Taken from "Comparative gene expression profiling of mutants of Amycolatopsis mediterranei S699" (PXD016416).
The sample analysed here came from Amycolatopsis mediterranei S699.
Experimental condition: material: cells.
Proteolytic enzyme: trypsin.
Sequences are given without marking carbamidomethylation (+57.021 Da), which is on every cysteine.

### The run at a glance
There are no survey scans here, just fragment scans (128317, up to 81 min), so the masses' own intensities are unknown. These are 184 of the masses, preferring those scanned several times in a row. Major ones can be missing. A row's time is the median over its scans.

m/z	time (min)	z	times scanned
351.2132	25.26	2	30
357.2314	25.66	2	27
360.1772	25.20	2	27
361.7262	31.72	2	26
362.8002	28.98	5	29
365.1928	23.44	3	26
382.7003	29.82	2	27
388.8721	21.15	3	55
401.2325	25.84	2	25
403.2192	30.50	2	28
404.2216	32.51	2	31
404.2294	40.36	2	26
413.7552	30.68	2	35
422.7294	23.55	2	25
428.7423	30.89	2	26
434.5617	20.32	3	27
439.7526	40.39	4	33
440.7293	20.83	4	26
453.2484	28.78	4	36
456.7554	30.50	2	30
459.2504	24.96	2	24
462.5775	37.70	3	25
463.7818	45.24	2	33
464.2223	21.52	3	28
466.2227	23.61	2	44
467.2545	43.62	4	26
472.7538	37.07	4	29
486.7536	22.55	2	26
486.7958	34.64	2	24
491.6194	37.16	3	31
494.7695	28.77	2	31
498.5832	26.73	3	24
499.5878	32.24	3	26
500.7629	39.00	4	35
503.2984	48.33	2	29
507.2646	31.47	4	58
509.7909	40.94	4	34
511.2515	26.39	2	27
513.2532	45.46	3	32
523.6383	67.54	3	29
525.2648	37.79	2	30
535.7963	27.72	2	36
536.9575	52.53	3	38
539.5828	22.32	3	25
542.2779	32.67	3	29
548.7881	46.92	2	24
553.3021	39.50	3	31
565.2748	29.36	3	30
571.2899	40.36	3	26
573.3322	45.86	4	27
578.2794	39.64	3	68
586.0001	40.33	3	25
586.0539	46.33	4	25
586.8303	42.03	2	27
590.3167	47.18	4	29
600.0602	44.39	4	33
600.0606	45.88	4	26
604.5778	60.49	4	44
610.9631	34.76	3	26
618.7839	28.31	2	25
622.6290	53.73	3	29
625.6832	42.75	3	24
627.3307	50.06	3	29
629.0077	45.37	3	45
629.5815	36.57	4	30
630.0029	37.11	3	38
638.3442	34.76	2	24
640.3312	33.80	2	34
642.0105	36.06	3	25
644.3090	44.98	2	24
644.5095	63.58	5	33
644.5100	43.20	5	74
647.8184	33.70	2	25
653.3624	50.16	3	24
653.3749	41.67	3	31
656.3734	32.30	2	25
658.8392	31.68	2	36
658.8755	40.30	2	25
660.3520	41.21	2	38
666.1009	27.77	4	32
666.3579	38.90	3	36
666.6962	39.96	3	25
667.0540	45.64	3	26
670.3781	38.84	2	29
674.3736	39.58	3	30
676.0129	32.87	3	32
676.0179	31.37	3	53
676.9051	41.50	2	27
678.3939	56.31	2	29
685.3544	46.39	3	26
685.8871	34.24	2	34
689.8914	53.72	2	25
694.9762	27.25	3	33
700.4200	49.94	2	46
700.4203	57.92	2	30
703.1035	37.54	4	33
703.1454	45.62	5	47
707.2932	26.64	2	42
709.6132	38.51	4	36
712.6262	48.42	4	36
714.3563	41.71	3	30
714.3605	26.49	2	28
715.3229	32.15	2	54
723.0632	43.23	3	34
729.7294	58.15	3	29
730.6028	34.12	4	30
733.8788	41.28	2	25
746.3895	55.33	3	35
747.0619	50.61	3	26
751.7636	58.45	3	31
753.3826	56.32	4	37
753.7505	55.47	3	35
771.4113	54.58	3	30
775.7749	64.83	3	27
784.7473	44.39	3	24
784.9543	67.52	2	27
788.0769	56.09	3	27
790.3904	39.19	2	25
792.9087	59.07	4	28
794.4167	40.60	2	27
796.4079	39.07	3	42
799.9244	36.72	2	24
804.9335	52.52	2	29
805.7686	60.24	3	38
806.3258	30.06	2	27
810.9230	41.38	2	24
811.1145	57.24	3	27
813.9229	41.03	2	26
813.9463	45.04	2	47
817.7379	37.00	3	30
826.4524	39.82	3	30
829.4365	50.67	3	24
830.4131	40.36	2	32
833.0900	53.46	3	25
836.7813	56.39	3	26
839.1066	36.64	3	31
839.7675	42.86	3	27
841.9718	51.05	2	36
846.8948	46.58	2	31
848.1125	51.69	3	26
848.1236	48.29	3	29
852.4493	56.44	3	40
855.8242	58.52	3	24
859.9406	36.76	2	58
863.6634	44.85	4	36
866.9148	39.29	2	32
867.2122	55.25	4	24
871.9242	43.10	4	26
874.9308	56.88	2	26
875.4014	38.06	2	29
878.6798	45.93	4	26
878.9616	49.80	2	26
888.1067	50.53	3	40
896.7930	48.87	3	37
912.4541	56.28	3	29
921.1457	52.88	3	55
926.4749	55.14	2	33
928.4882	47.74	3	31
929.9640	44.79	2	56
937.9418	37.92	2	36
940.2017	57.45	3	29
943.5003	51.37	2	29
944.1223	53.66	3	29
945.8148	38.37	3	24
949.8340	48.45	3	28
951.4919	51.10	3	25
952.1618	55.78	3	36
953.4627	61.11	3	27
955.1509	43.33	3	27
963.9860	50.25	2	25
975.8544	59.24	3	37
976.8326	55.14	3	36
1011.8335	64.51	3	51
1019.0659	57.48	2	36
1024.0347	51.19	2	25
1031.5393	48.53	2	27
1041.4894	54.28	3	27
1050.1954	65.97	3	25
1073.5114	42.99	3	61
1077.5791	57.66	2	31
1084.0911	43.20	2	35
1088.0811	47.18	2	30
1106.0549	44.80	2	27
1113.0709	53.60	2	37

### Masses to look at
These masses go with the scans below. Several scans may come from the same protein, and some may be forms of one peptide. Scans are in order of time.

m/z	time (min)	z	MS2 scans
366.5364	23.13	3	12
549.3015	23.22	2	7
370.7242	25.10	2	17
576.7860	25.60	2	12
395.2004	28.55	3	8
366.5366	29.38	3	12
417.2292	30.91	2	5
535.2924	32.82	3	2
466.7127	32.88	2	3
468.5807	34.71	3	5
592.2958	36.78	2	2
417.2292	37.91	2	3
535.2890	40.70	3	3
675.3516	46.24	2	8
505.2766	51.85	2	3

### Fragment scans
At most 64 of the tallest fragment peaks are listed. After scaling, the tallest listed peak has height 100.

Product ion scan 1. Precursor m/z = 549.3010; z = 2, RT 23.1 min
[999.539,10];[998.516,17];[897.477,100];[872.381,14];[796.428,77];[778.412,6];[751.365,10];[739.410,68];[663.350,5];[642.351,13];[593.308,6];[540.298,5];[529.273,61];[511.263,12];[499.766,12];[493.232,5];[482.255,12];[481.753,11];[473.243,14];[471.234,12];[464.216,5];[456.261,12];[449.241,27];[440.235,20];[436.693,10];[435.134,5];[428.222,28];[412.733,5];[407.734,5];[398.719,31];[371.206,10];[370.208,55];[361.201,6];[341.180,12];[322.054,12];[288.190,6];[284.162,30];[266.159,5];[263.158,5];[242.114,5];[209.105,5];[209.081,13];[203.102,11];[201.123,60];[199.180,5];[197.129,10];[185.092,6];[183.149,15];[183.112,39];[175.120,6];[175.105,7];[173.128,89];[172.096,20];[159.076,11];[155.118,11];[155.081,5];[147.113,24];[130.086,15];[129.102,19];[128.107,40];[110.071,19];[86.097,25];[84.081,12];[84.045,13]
Putative peptide: VTTGPITGSHK [0.99]
Peak annotations:
897.477 y9
173.128 a2
796.428 y8
739.410 y7
529.273 y5
201.123 b2
370.208 y7^2
183.112 b2-H2O
398.719 y8^2
284.162 b3-H2O
428.222 y4
449.241 y9^2
86.097 imm L/I
147.113 y1
440.235 y9-H2O^2
110.071 imm H
129.102 y1-H2O
998.516 y10
130.086 y1-NH3
642.351 y6
511.263 y5-H2O
499.766 y10^2
341.180 b4-H2O
84.081 imm K-NH3
203.102 int TT
159.076 int TG
371.206 y3
175.105 int TT-CO
185.092 int TT-H2O
361.201 y7-H2O^2
778.412 y8-H2O
155.081 int GP
540.298 precursor-H2O^2
266.159 y2-H2O

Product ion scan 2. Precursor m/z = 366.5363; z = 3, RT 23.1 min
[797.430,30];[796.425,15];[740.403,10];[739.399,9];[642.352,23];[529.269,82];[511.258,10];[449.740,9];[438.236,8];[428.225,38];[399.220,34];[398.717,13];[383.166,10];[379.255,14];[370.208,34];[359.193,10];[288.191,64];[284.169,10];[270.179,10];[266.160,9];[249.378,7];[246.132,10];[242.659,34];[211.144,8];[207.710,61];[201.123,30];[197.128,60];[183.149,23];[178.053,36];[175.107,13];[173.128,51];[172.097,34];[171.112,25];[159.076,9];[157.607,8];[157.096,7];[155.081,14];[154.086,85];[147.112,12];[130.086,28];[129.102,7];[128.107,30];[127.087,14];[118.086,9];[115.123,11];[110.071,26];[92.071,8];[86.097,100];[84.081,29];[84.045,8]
Same neutral mass as scan 1, in a different charge state and at about the same time. Recurring here: that scan's y1, y4, y5, y6, y7, y7^2, y8 and y8^2.
Putative peptide: VTTGPITGSHK [0.99]
Peak annotations:
86.097 imm L/I
529.269 y5
173.128 a2
428.225 y4
370.208 y7^2
201.123 b2
84.081 imm K-NH3
130.086 y1-NH3
110.071 imm H
183.149 int PI-CO
642.352 y6
796.425 y8
127.087 int GP-CO
155.081 int GP
398.717 y8^2
147.112 y1
511.258 y5-H2O
284.169 y2
359.193 b4
383.166 int TGSH
266.160 y2-H2O
739.399 y7
159.076 int TG
438.236 b5-H2O
211.144 int PI
129.102 y1-H2O

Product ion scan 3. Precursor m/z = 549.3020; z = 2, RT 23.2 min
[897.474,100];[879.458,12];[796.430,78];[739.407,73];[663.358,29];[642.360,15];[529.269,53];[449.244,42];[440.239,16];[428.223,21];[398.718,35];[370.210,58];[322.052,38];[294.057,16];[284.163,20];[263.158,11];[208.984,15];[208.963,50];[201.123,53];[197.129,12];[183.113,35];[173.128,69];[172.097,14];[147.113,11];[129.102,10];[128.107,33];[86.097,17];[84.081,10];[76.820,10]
Same precursor as scan 1 and at about the same time. Recurring here: scan 1's y5, y6, y7, y7^2, y8, y8^2, y9 and y9^2.
Putative peptide: VTTGPITGSHK [0.99]
Peak annotations:
897.474 y9
796.430 y8
739.407 y7
173.128 a2
370.210 y7^2
201.123 b2
529.269 y5
449.244 y9^2
398.718 y8^2
183.113 b2-H2O
428.223 y4
284.163 b3-H2O
86.097 imm L/I
440.239 y9-H2O^2
642.360 y6
879.458 y9-H2O
147.113 y1
84.081 imm K-NH3
129.102 y1-H2O

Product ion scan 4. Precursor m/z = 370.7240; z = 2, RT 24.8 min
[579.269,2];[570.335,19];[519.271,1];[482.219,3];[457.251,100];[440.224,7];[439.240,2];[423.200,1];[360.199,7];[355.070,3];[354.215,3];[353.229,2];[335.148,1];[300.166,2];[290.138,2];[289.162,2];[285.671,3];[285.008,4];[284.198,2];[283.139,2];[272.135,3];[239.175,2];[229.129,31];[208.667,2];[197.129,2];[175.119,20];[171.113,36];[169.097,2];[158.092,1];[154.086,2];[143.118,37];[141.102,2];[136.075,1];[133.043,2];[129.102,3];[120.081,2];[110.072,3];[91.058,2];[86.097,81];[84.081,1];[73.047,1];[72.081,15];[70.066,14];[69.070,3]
Putative peptide: AVIPANR [0.99]
Peak annotations:
457.251 y4
86.097 imm L/I
143.118 a2
171.113 b2
229.129 y4^2
175.119 y1
570.335 y5
72.081 imm V
70.066 imm P
440.224 y4-NH3
360.199 y3
285.671 y5^2
272.135 y2-NH3
289.162 y2
169.097 int PA
439.240 y4-H2O
284.198 b3
141.102 int PA-CO
283.139 int PAN
158.092 y1-NH3

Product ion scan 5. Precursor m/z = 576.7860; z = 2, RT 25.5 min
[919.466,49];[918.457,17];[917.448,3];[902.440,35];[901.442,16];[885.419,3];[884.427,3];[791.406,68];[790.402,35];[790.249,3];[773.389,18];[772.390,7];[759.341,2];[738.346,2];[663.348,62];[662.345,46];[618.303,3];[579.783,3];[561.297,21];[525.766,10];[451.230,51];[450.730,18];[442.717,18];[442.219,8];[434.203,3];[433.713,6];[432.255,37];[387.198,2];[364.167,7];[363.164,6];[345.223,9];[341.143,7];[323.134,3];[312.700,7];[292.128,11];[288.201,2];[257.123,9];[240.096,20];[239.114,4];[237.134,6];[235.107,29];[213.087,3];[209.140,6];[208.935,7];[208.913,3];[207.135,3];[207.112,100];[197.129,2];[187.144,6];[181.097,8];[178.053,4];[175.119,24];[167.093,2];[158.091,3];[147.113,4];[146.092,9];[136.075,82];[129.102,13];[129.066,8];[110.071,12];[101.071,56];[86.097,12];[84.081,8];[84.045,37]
Putative peptide: AYQQTESGLR [0.99]
Peak annotations:
207.112 a2
136.075 imm Y
101.071 imm Q
662.345 y6
432.255 y4
84.045 imm E-H2O
790.402 y7
235.107 b2
175.119 y1
561.297 y5
450.730 y8-H2O^2
918.457 y8
901.442 y8-NH3
86.097 imm L/I
292.128 int YQ
345.223 y3
257.123 int QQ
772.390 y7-H2O
363.164 b3
158.091 y1-NH3
288.201 y2

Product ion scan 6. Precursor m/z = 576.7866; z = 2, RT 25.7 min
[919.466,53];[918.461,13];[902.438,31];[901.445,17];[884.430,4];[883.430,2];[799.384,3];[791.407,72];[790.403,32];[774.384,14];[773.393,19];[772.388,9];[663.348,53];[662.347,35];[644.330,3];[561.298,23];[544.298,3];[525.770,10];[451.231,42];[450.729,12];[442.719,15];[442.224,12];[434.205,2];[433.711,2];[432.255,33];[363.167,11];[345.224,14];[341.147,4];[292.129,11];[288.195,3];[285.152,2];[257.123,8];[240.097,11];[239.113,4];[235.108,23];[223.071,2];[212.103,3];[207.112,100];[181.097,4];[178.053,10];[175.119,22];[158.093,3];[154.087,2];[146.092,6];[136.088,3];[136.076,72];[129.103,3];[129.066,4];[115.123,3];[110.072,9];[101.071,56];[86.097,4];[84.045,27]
The same precursor as scan 5 and at about the same time. Shared peaks include scan 5's b3, y1, y3, y4, y5, y6, y7 and y8.
Putative peptide: AYQQTESGLR [0.99]
Peak annotations:
207.112 a2
136.076 imm Y
101.071 imm Q
662.347 y6
432.255 y4
790.403 y7
84.045 imm E-H2O
561.298 y5
235.108 b2
175.119 y1
345.224 y3
918.461 y8
450.729 y8-H2O^2
363.167 b3
292.129 int YQ
772.388 y7-H2O
257.123 int QQ
86.097 imm L/I
158.093 y1-NH3
644.330 y6-H2O

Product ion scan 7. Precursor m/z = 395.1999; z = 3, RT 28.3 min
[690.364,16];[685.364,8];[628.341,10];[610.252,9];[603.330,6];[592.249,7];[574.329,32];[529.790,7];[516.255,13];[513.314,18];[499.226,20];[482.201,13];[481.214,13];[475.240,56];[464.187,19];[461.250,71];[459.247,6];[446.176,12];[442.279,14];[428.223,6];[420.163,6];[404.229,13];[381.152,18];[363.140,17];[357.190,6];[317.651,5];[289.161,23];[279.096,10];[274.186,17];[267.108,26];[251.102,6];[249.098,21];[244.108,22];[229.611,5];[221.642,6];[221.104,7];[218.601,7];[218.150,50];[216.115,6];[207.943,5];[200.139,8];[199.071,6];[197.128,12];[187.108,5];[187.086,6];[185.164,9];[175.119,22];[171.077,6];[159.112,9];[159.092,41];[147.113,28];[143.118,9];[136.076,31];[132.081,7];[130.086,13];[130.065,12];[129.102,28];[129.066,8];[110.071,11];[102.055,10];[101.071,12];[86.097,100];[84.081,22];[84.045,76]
Putative peptide: EHNTQLGWAK [0.99]
Peak annotations:
86.097 imm L/I
84.045 imm E-H2O
461.250 y4
218.150 y2
159.092 imm W
574.329 y5
129.102 y1-H2O
147.113 y1
267.108 b2
244.108 int GW
84.081 imm K-NH3
249.098 b2-H2O
464.187 b4-H2O
381.152 b3
363.140 b3-H2O
481.214 int HNTQ
404.229 y3
482.201 b4
130.086 y1-NH3
101.071 imm Q
110.071 imm H
102.055 a1
610.252 b5
685.364 y6-NH3
200.139 y2-H2O
592.249 b5-H2O
357.190 int LGW
459.247 y8^2

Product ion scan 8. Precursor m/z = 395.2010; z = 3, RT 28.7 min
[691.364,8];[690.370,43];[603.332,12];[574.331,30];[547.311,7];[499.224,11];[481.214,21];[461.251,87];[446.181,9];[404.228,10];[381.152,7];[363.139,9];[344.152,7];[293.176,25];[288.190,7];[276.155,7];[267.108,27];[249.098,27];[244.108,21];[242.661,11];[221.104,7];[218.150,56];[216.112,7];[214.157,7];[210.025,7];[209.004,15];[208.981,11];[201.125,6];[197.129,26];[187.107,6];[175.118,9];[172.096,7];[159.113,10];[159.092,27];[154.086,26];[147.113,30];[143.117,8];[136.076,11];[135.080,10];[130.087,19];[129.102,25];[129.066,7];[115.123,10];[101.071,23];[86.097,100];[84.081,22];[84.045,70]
The same precursor as scan 7 and at about the same time. The peaks in common include that scan's b2, b3, y1, y2, y3, y4 and y5.
Putative peptide: EHNTQLGWAK [0.99]
Peak annotations:
86.097 imm L/I
461.251 y4
84.045 imm E-H2O
218.150 y2
147.113 y1
574.331 y5
159.092 imm W
249.098 b2-H2O
267.108 b2
129.102 y1-H2O
101.071 imm Q
84.081 imm K-NH3
244.108 int GW
481.214 int HNTQ
130.087 y1-NH3
404.228 y3
363.139 b3-H2O
381.152 b3
216.112 int GW-CO
201.125 y2-NH3

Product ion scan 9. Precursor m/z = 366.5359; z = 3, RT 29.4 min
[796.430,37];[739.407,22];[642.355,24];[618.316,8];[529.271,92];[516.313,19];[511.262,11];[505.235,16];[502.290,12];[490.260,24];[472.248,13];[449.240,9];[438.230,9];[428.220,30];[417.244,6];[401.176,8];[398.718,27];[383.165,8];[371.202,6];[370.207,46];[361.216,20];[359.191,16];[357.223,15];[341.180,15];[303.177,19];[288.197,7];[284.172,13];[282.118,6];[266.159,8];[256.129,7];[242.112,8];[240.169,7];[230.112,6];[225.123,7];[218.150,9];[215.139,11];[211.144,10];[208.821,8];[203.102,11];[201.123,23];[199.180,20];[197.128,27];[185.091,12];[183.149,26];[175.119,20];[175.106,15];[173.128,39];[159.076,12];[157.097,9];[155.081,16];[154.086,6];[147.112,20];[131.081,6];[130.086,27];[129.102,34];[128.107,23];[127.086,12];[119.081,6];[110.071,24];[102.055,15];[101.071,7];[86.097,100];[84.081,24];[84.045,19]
The same precursor as scan 2, but 6 min later. Shared peaks include scan 2's y2, y4, y5, y6, y7, y7^2, y8 and y8^2.
Putative peptide: VTTGPITGSHK [0.99]
Peak annotations:
86.097 imm L/I
529.271 y5
370.207 y7^2
173.128 a2
796.430 y8
129.102 y1-H2O
428.220 y4
398.718 y8^2
197.128 int IT-H2O
130.086 y1-NH3
183.149 int PI-CO
110.071 imm H
642.355 y6
84.081 imm K-NH3
201.123 b2
739.407 y7
147.112 y1
155.081 int GP
359.191 b4
341.180 b4-H2O
175.106 int TT-CO
284.172 y2
127.086 int GP-CO
159.076 int TG
185.091 int TT-H2O
511.262 y5-H2O
203.102 int TT
215.139 int IT
211.144 int PI
449.240 y9^2
438.230 b5-H2O
266.159 y2-H2O
383.165 int TGSH
256.129 int TGP
371.202 y3
282.118 int GSH
131.081 int TG-CO

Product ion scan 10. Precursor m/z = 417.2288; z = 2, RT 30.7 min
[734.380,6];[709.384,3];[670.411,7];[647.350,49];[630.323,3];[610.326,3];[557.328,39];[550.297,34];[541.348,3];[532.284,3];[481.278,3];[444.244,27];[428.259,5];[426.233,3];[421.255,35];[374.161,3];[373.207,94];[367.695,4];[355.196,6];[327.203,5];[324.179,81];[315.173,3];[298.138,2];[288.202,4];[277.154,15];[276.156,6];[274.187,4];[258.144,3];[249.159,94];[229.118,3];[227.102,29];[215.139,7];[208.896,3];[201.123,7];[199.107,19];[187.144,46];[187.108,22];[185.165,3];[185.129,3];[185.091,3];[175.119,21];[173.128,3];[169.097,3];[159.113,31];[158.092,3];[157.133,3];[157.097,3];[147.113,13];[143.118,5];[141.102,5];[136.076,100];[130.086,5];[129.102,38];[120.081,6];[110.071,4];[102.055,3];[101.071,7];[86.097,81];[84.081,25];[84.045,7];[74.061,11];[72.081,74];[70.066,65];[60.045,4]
Putative peptide: VSPEFVR [0.99]
Peak annotations:
324.179 y5^2
72.081 imm V
70.066 imm P
647.350 y5
421.255 y3
550.297 y4
159.113 a2
187.108 b2
175.119 y1
84.045 imm E-H2O
734.380 y6
120.081 imm F
60.045 imm S
367.695 y6^2
274.187 y2
169.097 b2-H2O
102.055 imm E
315.173 y5-H2O^2
158.092 y1-NH3
532.284 y4-H2O
630.323 y5-NH3
Looks chimeric with: YIIAPEK [z=2] - y1 147.113, y2 276.156, b2 277.154, y3 373.207, y4 444.244, y5 557.328, y6 670.411

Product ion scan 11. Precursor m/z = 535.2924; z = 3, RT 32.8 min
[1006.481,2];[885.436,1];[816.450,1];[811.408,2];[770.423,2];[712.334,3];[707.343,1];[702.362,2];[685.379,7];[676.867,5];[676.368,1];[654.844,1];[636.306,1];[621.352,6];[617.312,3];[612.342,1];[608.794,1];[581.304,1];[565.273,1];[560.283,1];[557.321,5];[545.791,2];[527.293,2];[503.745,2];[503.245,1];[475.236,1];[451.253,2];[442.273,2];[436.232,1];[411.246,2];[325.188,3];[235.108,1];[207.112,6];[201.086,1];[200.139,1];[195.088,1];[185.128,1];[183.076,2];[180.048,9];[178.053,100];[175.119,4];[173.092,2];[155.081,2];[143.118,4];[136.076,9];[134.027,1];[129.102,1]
Putative peptide: AYQQTESGLRVPVR [0.90]
Peak annotations:
136.076 imm Y
685.379 y12^2
207.112 a2
621.352 y11^2
557.321 y10^2
676.867 y12-NH3^2
175.119 y1
617.312 b11^2
442.273 y8^2
612.342 y11-H2O^2
235.108 b2
676.368 y12-H2O^2
608.794 b11-NH3^2

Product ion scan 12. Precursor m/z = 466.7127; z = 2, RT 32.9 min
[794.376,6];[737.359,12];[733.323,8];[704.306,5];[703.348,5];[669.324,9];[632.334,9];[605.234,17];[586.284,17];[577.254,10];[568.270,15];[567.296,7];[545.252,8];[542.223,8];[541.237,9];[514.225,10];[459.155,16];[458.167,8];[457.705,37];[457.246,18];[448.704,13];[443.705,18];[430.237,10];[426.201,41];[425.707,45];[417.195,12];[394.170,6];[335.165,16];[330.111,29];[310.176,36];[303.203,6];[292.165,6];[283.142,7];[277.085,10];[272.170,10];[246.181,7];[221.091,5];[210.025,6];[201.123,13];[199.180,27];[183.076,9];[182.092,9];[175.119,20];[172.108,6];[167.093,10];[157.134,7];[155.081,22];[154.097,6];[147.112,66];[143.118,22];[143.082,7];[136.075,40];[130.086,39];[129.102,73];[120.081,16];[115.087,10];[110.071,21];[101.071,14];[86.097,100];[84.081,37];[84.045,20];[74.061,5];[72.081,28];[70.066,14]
Putative peptide: QAM[Oxidation]EFYK [0.99]
Peak annotations:
129.102 y1-H2O
147.112 y1
136.075 imm Y
130.086 y1-NH3
457.705 precursor-H2O^2
84.081 imm K-NH3
310.176 y2
330.111 b3-NH3
84.045 imm E-H2O
457.246 y3
586.284 y4
605.234 b5-H2O
120.081 imm F
459.155 b4-NH3
568.270 y4-H2O
101.071 a1
183.076 b2-NH3
669.324 y5-CH4SO
182.092 b2-H2O
733.323 y5
458.167 b4-H2O
283.142 b3-CH4SO
292.165 y2-H2O
172.108 a2
394.170 y6-NH3^2

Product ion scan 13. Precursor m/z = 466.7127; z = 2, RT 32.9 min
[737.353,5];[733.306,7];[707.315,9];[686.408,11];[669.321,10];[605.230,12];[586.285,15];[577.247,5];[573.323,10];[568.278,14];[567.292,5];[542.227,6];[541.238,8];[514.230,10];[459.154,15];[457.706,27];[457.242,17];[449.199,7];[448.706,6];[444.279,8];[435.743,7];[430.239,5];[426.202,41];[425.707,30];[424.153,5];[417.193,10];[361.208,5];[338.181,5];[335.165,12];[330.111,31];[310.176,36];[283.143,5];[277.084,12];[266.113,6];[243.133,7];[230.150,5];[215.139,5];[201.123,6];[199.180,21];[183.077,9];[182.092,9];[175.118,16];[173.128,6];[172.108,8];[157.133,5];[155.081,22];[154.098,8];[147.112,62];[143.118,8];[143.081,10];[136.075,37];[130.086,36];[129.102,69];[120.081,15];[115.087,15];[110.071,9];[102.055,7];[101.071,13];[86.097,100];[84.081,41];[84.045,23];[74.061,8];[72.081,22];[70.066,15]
Same precursor as scan 12 and at about the same time. Shared peaks include scan 12's y1, y2, y3 and y4.
Putative peptide: QAM[Oxidation]EFYK [0.99]
Peak annotations:
129.102 y1-H2O
147.112 y1
84.081 imm K-NH3
136.075 imm Y
130.086 y1-NH3
310.176 y2
330.111 b3-NH3
457.706 precursor-H2O^2
84.045 imm E-H2O
457.242 y3
120.081 imm F
459.154 b4-NH3
586.285 y4
568.278 y4-H2O
101.071 a1
605.230 b5-H2O
669.321 y5-CH4SO
182.092 b2-H2O
183.077 b2-NH3
172.108 a2
102.055 imm E
283.143 b3-CH4SO
424.153 int M[Oxidation]EF

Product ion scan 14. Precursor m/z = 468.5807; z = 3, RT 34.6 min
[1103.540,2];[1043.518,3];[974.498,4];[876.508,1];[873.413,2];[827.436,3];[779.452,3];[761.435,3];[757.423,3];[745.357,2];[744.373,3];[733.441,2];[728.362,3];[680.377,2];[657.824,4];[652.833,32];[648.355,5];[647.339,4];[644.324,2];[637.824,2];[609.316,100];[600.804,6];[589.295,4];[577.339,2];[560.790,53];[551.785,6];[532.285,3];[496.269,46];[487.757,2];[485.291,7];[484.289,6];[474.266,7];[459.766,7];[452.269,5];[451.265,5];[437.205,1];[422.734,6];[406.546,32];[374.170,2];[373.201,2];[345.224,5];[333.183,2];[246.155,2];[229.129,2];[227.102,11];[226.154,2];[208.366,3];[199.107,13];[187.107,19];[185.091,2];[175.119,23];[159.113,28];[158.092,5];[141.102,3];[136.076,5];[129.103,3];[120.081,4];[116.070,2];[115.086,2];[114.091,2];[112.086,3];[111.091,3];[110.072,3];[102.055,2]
Compared with scan 10, the neutral mass is about 570.28 Da heavier. The peaks in common include scan 10's b2 and y1. Moved by the same mass, divided by the ion's charge: that scan's y5^2 to 609.316 (y10^2 here), y6^2 to 652.833 (y11^2 here).
Putative peptide: VSPEFVRDEVAR [0.99]
Peak annotations:
609.316 y10^2
560.790 y9^2
496.269 y8^2
406.546 y10^3
652.833 y11^2
159.113 a2
175.119 y1
187.107 b2
199.107 int PE-CO
227.102 int PE
474.266 y4
551.785 y9-H2O^2
600.804 y10-NH3^2
422.734 y7^2
158.092 y1-NH3
345.224 y3
120.081 imm F
589.295 y5
974.498 y8-NH3
728.362 y6-NH3
827.436 y7-NH3
112.086 imm R-NH3
532.285 int EFVR
373.201 y6^2
644.324 y11-NH3^2
246.155 y2
102.055 imm E
229.129 y2-NH3
185.091 int SP
1103.540 y9-NH3
487.757 y8-NH3^2
374.170 int PEF

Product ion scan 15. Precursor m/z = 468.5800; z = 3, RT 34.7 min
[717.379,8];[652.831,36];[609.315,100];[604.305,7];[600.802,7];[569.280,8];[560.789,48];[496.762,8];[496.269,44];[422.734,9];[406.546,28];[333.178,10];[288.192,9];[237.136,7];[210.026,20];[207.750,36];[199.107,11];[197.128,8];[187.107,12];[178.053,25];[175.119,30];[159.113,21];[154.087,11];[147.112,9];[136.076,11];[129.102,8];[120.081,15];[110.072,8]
Same precursor as scan 14 and at about the same time. Recurring here: that scan's b2, y1, y7^2, y8^2, y9^2, y10^2, y10^3 and y11^2.
Putative peptide: VSPEFVRDEVAR [0.99]
Peak annotations:
609.315 y10^2
560.789 y9^2
496.269 y8^2
652.831 y11^2
175.119 y1
406.546 y10^3
159.113 a2
120.081 imm F
187.107 b2
422.734 y7^2
600.802 y10-NH3^2

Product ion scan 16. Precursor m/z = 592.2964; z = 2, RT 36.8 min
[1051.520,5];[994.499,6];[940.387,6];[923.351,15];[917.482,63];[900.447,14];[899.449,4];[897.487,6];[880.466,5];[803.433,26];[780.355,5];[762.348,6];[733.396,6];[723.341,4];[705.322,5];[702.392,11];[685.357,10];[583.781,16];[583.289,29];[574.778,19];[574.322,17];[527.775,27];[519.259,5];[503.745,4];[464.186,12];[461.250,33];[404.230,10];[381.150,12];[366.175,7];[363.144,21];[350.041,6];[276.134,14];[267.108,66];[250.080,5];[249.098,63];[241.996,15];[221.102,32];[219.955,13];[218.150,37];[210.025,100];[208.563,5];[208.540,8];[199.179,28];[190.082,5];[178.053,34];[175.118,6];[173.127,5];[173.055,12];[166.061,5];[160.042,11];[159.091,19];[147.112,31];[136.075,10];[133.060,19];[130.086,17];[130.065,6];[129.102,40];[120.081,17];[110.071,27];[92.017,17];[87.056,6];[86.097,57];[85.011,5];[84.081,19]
The same neutral mass as scan 7, at another charge, but 8 min later. Shared peaks include that scan's b2, b3, y1, y2, y3 and y4.
Putative peptide: EHNTQLGWAK [0.99]
Peak annotations:
267.108 b2
249.098 b2-H2O
917.482 y8
86.097 imm L/I
129.102 y1-H2O
218.150 y2
461.250 y4
147.112 y1
583.289 precursor-H2O^2
110.071 imm H
527.775 y9^2
803.433 y7
363.144 b3-H2O
84.081 imm K-NH3
159.091 imm W
130.086 y1-NH3
583.781 precursor-NH3^2
900.447 y8-NH3
381.150 b3
464.186 b4-H2O
702.392 y6
404.230 y3
762.348 b7-H2O
87.056 imm N
780.355 b7
519.259 y9-NH3^2
723.341 b6

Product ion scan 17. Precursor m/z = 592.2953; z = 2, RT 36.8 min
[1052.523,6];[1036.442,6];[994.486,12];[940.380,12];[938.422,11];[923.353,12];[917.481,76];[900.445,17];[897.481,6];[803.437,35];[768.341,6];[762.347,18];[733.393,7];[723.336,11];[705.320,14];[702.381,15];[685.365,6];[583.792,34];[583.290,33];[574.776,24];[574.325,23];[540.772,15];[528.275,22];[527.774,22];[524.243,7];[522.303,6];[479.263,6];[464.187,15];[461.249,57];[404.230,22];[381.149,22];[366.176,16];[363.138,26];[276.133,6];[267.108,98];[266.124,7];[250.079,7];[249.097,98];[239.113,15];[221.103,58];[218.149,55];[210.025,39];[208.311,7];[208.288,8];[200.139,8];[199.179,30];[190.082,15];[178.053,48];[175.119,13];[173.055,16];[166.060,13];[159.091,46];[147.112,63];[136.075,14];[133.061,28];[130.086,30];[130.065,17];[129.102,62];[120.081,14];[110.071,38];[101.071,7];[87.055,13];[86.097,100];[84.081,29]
Same neutral mass as scan 7, in a different charge state, but 9 min later. Shared peaks include that scan's b2, b3, y1, y2, y3 and y4.
Putative peptide: EHNTQLGWAK [0.99]
Peak annotations:
86.097 imm L/I
267.108 b2
249.097 b2-H2O
917.481 y8
147.112 y1
129.102 y1-H2O
461.249 y4
218.149 y2
159.091 imm W
110.071 imm H
803.437 y7
583.792 precursor-H2O^2 iso1
583.290 precursor-H2O^2
130.086 y1-NH3
84.081 imm K-NH3
363.138 b3-H2O
404.230 y3
381.149 b3
528.275 y9^2 iso1
527.774 y9^2
762.347 b7-H2O
900.445 y8-NH3
464.187 b4-H2O
239.113 a2
87.055 imm N
723.336 b6
200.139 y2-H2O
101.071 imm Q
685.365 y6-NH3

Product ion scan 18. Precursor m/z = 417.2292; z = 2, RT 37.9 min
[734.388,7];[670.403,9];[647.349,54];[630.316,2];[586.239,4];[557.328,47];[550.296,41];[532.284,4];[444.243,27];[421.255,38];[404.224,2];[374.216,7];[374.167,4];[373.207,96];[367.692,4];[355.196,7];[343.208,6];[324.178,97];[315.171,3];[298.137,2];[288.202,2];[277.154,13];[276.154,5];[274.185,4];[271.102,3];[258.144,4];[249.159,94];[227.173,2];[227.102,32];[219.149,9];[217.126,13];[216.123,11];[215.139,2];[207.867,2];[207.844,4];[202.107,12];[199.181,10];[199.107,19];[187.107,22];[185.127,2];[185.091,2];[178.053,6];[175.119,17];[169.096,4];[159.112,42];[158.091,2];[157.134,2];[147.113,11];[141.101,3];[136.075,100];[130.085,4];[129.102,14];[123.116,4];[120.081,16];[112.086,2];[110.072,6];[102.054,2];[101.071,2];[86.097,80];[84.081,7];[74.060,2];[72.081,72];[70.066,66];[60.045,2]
Same precursor as scan 10, but 7 min later. The peaks in common include scan 10's y1, y2, y3, y4, y5, y5^2, y6 and y6^2.
Putative peptide: VSPEFVR [0.99]
Peak annotations:
324.178 y5^2
72.081 imm V
70.066 imm P
647.349 y5
159.112 a2
550.296 y4
421.255 y3
227.102 int PE
187.107 b2
199.107 int PE-CO
175.119 y1
120.081 imm F
734.388 y6
367.692 y6^2
274.185 y2
374.167 int PEF
532.284 y4-H2O
169.096 b2-H2O
315.171 y5-H2O^2
112.086 imm R-NH3
60.045 imm S
185.091 int SP
404.224 y3-NH3
102.054 imm E
158.091 y1-NH3

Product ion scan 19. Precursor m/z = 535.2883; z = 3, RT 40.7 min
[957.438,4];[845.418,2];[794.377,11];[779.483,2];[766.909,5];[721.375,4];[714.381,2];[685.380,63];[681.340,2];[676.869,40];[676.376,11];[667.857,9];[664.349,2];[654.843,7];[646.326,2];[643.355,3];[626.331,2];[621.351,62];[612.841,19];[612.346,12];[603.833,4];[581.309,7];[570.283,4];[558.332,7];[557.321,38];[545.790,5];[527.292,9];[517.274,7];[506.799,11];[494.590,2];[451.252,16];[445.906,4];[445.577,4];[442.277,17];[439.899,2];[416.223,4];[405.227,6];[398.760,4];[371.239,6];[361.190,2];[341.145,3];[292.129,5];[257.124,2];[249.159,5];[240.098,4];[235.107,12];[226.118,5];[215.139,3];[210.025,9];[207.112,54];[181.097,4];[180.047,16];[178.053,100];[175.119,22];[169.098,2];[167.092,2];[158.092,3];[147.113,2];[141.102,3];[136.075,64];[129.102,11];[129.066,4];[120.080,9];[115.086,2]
Same precursor as scan 11, but 8 min later. Recurring here: scan 11's b2, y1, y8^2, y10^2, y11^2 and y12^2.
Putative peptide: AYQQTESGLRVPVR [0.99]
Peak annotations:
136.075 imm Y
685.380 y12^2
621.351 y11^2
207.112 a2
676.869 y12-NH3^2
557.321 y10^2
175.119 y1
612.841 y11-NH3^2
442.277 y8^2
235.107 b2
612.346 y11-H2O^2
676.376 y12-H2O^2
506.799 y9^2
371.239 y3
292.129 int YQ
766.909 y13^2
398.760 y7^2
158.092 y1-NH3
257.124 int QQ
779.483 y7-NH3

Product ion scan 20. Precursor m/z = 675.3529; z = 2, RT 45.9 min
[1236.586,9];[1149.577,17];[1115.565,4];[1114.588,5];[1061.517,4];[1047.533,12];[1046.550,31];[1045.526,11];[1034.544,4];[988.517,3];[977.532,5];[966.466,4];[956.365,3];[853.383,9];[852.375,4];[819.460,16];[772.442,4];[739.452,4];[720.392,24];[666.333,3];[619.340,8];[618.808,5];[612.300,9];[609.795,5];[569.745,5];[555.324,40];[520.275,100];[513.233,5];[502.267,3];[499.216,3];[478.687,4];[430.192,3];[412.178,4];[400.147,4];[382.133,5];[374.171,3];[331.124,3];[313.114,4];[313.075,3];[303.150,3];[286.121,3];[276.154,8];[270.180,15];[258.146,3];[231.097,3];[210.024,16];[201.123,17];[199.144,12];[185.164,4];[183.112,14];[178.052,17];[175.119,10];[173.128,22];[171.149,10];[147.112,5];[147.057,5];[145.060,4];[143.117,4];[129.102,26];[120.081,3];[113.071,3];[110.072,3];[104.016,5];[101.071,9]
Putative peptide: LSDGGTVTVPFEK [0.99]
Peak annotations:
520.275 y4
129.102 y1-H2O
720.392 y6
173.128 a2
201.123 b2
1149.577 y11
819.460 y7
183.112 b2-H2O
612.300 b7-H2O
276.154 y2
619.340 y5
977.532 y9
513.233 b6-H2O
147.112 y1
618.808 y12^2
412.178 b5-H2O
1034.544 y10
374.171 int PFE
502.267 y4-H2O
120.081 imm F
430.192 b5
258.146 y2-H2O
331.124 int DGGT

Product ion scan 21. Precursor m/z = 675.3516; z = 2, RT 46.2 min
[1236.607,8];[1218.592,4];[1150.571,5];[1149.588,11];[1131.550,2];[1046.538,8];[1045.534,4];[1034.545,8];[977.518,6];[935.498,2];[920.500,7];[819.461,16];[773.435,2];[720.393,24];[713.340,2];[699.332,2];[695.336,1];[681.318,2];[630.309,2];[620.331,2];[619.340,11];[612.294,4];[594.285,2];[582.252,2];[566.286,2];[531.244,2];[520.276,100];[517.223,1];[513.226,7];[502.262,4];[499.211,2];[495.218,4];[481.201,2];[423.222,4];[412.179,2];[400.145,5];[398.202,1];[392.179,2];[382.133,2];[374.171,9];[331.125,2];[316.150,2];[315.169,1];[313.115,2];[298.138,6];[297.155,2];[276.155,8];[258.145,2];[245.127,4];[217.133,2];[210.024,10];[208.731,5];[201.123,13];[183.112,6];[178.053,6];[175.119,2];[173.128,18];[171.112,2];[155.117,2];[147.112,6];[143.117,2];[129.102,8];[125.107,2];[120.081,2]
The same precursor as scan 20 and at about the same time. Shared peaks include that scan's y2, y4, y5, y6, y7, y9, y10 and y11.
Putative peptide: LSDGGTVTVPFEK [0.99]
Peak annotations:
520.276 y4
720.393 y6
173.128 a2
819.461 y7
201.123 b2
619.340 y5
1149.588 y11
374.171 int PFE
1034.545 y10
129.102 y1-H2O
1236.607 y12
276.155 y2
513.226 b6-H2O
920.500 y8
977.518 y9
147.112 y1
183.112 b2-H2O
298.138 b3-H2O
423.222 y3
612.294 b7-H2O
502.262 y4-H2O
1218.592 y12-H2O
245.127 int PF
258.145 y2-H2O
566.286 y11-H2O^2
120.081 imm F
412.179 b5-H2O
316.150 b3
531.244 b6
331.125 int DGGT
217.133 int PF-CO
1131.550 y11-H2O
630.309 b7
713.340 b8-H2O

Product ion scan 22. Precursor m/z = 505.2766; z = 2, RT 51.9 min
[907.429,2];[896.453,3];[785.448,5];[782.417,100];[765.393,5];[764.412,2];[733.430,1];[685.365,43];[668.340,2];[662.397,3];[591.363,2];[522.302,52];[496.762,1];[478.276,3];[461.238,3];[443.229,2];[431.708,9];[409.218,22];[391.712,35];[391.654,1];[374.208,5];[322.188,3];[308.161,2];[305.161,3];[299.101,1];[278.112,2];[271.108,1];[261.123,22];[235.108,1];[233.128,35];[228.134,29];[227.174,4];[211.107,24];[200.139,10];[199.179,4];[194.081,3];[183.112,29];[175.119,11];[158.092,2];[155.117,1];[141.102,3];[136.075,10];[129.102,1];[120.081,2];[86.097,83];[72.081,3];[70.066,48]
Putative peptide: LNPYLSFR [0.99]
Peak annotations:
782.417 y6
86.097 imm L/I
522.302 y4
70.066 imm P
685.365 y5
391.712 y6^2
233.128 int PY-CO
228.134 b2
211.107 b2-NH3
261.123 int PY
409.218 y3
175.119 y1
136.075 imm Y
200.139 a2
765.393 y6-NH3
374.208 int PYL
322.188 y2
896.453 y7
305.161 y2-NH3
461.238 int PYLS
120.081 imm F
764.412 y6-H2O
308.161 b3-NH3
158.092 y1-NH3
668.340 y5-NH3
496.762 precursor-NH3^2
235.108 int SF

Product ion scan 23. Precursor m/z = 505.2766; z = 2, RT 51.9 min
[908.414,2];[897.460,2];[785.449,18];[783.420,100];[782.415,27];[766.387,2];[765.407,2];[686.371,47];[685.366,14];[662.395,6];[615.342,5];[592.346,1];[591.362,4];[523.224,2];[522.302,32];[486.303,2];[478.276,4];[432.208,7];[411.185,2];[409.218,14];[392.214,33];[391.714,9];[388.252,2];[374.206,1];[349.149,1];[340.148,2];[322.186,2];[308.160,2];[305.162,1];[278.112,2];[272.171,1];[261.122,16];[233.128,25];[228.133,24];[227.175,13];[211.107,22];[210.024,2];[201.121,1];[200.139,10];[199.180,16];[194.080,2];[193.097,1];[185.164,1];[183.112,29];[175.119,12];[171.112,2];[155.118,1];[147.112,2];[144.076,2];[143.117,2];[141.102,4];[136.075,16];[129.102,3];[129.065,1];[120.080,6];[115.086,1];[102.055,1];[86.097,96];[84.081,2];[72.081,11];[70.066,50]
The same precursor as scan 22 and at about the same time. The peaks in common include that scan's b2, y1, y2, y3, y4, y5, y6 and y6^2.
Putative peptide: LNPYLSFR [0.99]
Peak annotations:
86.097 imm L/I
70.066 imm P
522.302 y4
183.112 int LS-H2O
782.415 y6
233.128 int PY-CO
228.133 b2
211.107 b2-NH3
261.122 int PY
136.075 imm Y
409.218 y3
685.366 y5
175.119 y1
200.139 a2
391.714 y6^2
120.080 imm F
322.186 y2
308.160 b3-NH3
305.162 y2-NH3
201.121 int LS
374.206 int PYL

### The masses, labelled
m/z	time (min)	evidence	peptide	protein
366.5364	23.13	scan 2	VTTGPITGSHK	thiC
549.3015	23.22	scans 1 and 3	VTTGPITGSHK	thiC
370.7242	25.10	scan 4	AVIPANR	thiC
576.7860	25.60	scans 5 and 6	AYQQTESGLR	thiC
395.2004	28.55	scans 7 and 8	EHNTQLGWAK	thiC
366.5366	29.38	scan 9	VTTGPITGSHK	thiC
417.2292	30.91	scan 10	VSPEFVR	thiC
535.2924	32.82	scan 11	AYQQTESGLRVPVR	thiC
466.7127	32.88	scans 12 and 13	QAM[Oxidation]EFYK	PhnB protein (A0A9R0U896)
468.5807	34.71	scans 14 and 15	VSPEFVRDEVAR	thiC
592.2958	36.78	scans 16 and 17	EHNTQLGWAK	thiC
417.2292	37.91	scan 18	VSPEFVR	thiC
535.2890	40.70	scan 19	AYQQTESGLRVPVR	thiC
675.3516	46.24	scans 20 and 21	LSDGGTVTVPFEK	PhnB protein (A0A9R0U896)
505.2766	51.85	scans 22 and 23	LNPYLSFR	PhnB protein (A0A9R0U896)

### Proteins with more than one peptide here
- Scans 1, 2, 3, 4, 5, 6, 7, 8, 9, 10, 11, 14, 15, 16, 17, 18 and 19: 7 peptides of Phosphomethylpyrimidine synthase (thiC, A0A9R0P6K7). These scans cover residues 3-27, 71-80, 97-108 and 111-117 of its 536 residues.
- Scans 12, 13, 20, 21, 22 and 23: 3 peptides of PhnB protein (RAM_15430, A0A9R0U896). These scans cover residues 5-12, 17-23 and 98-110 of its 135 residues.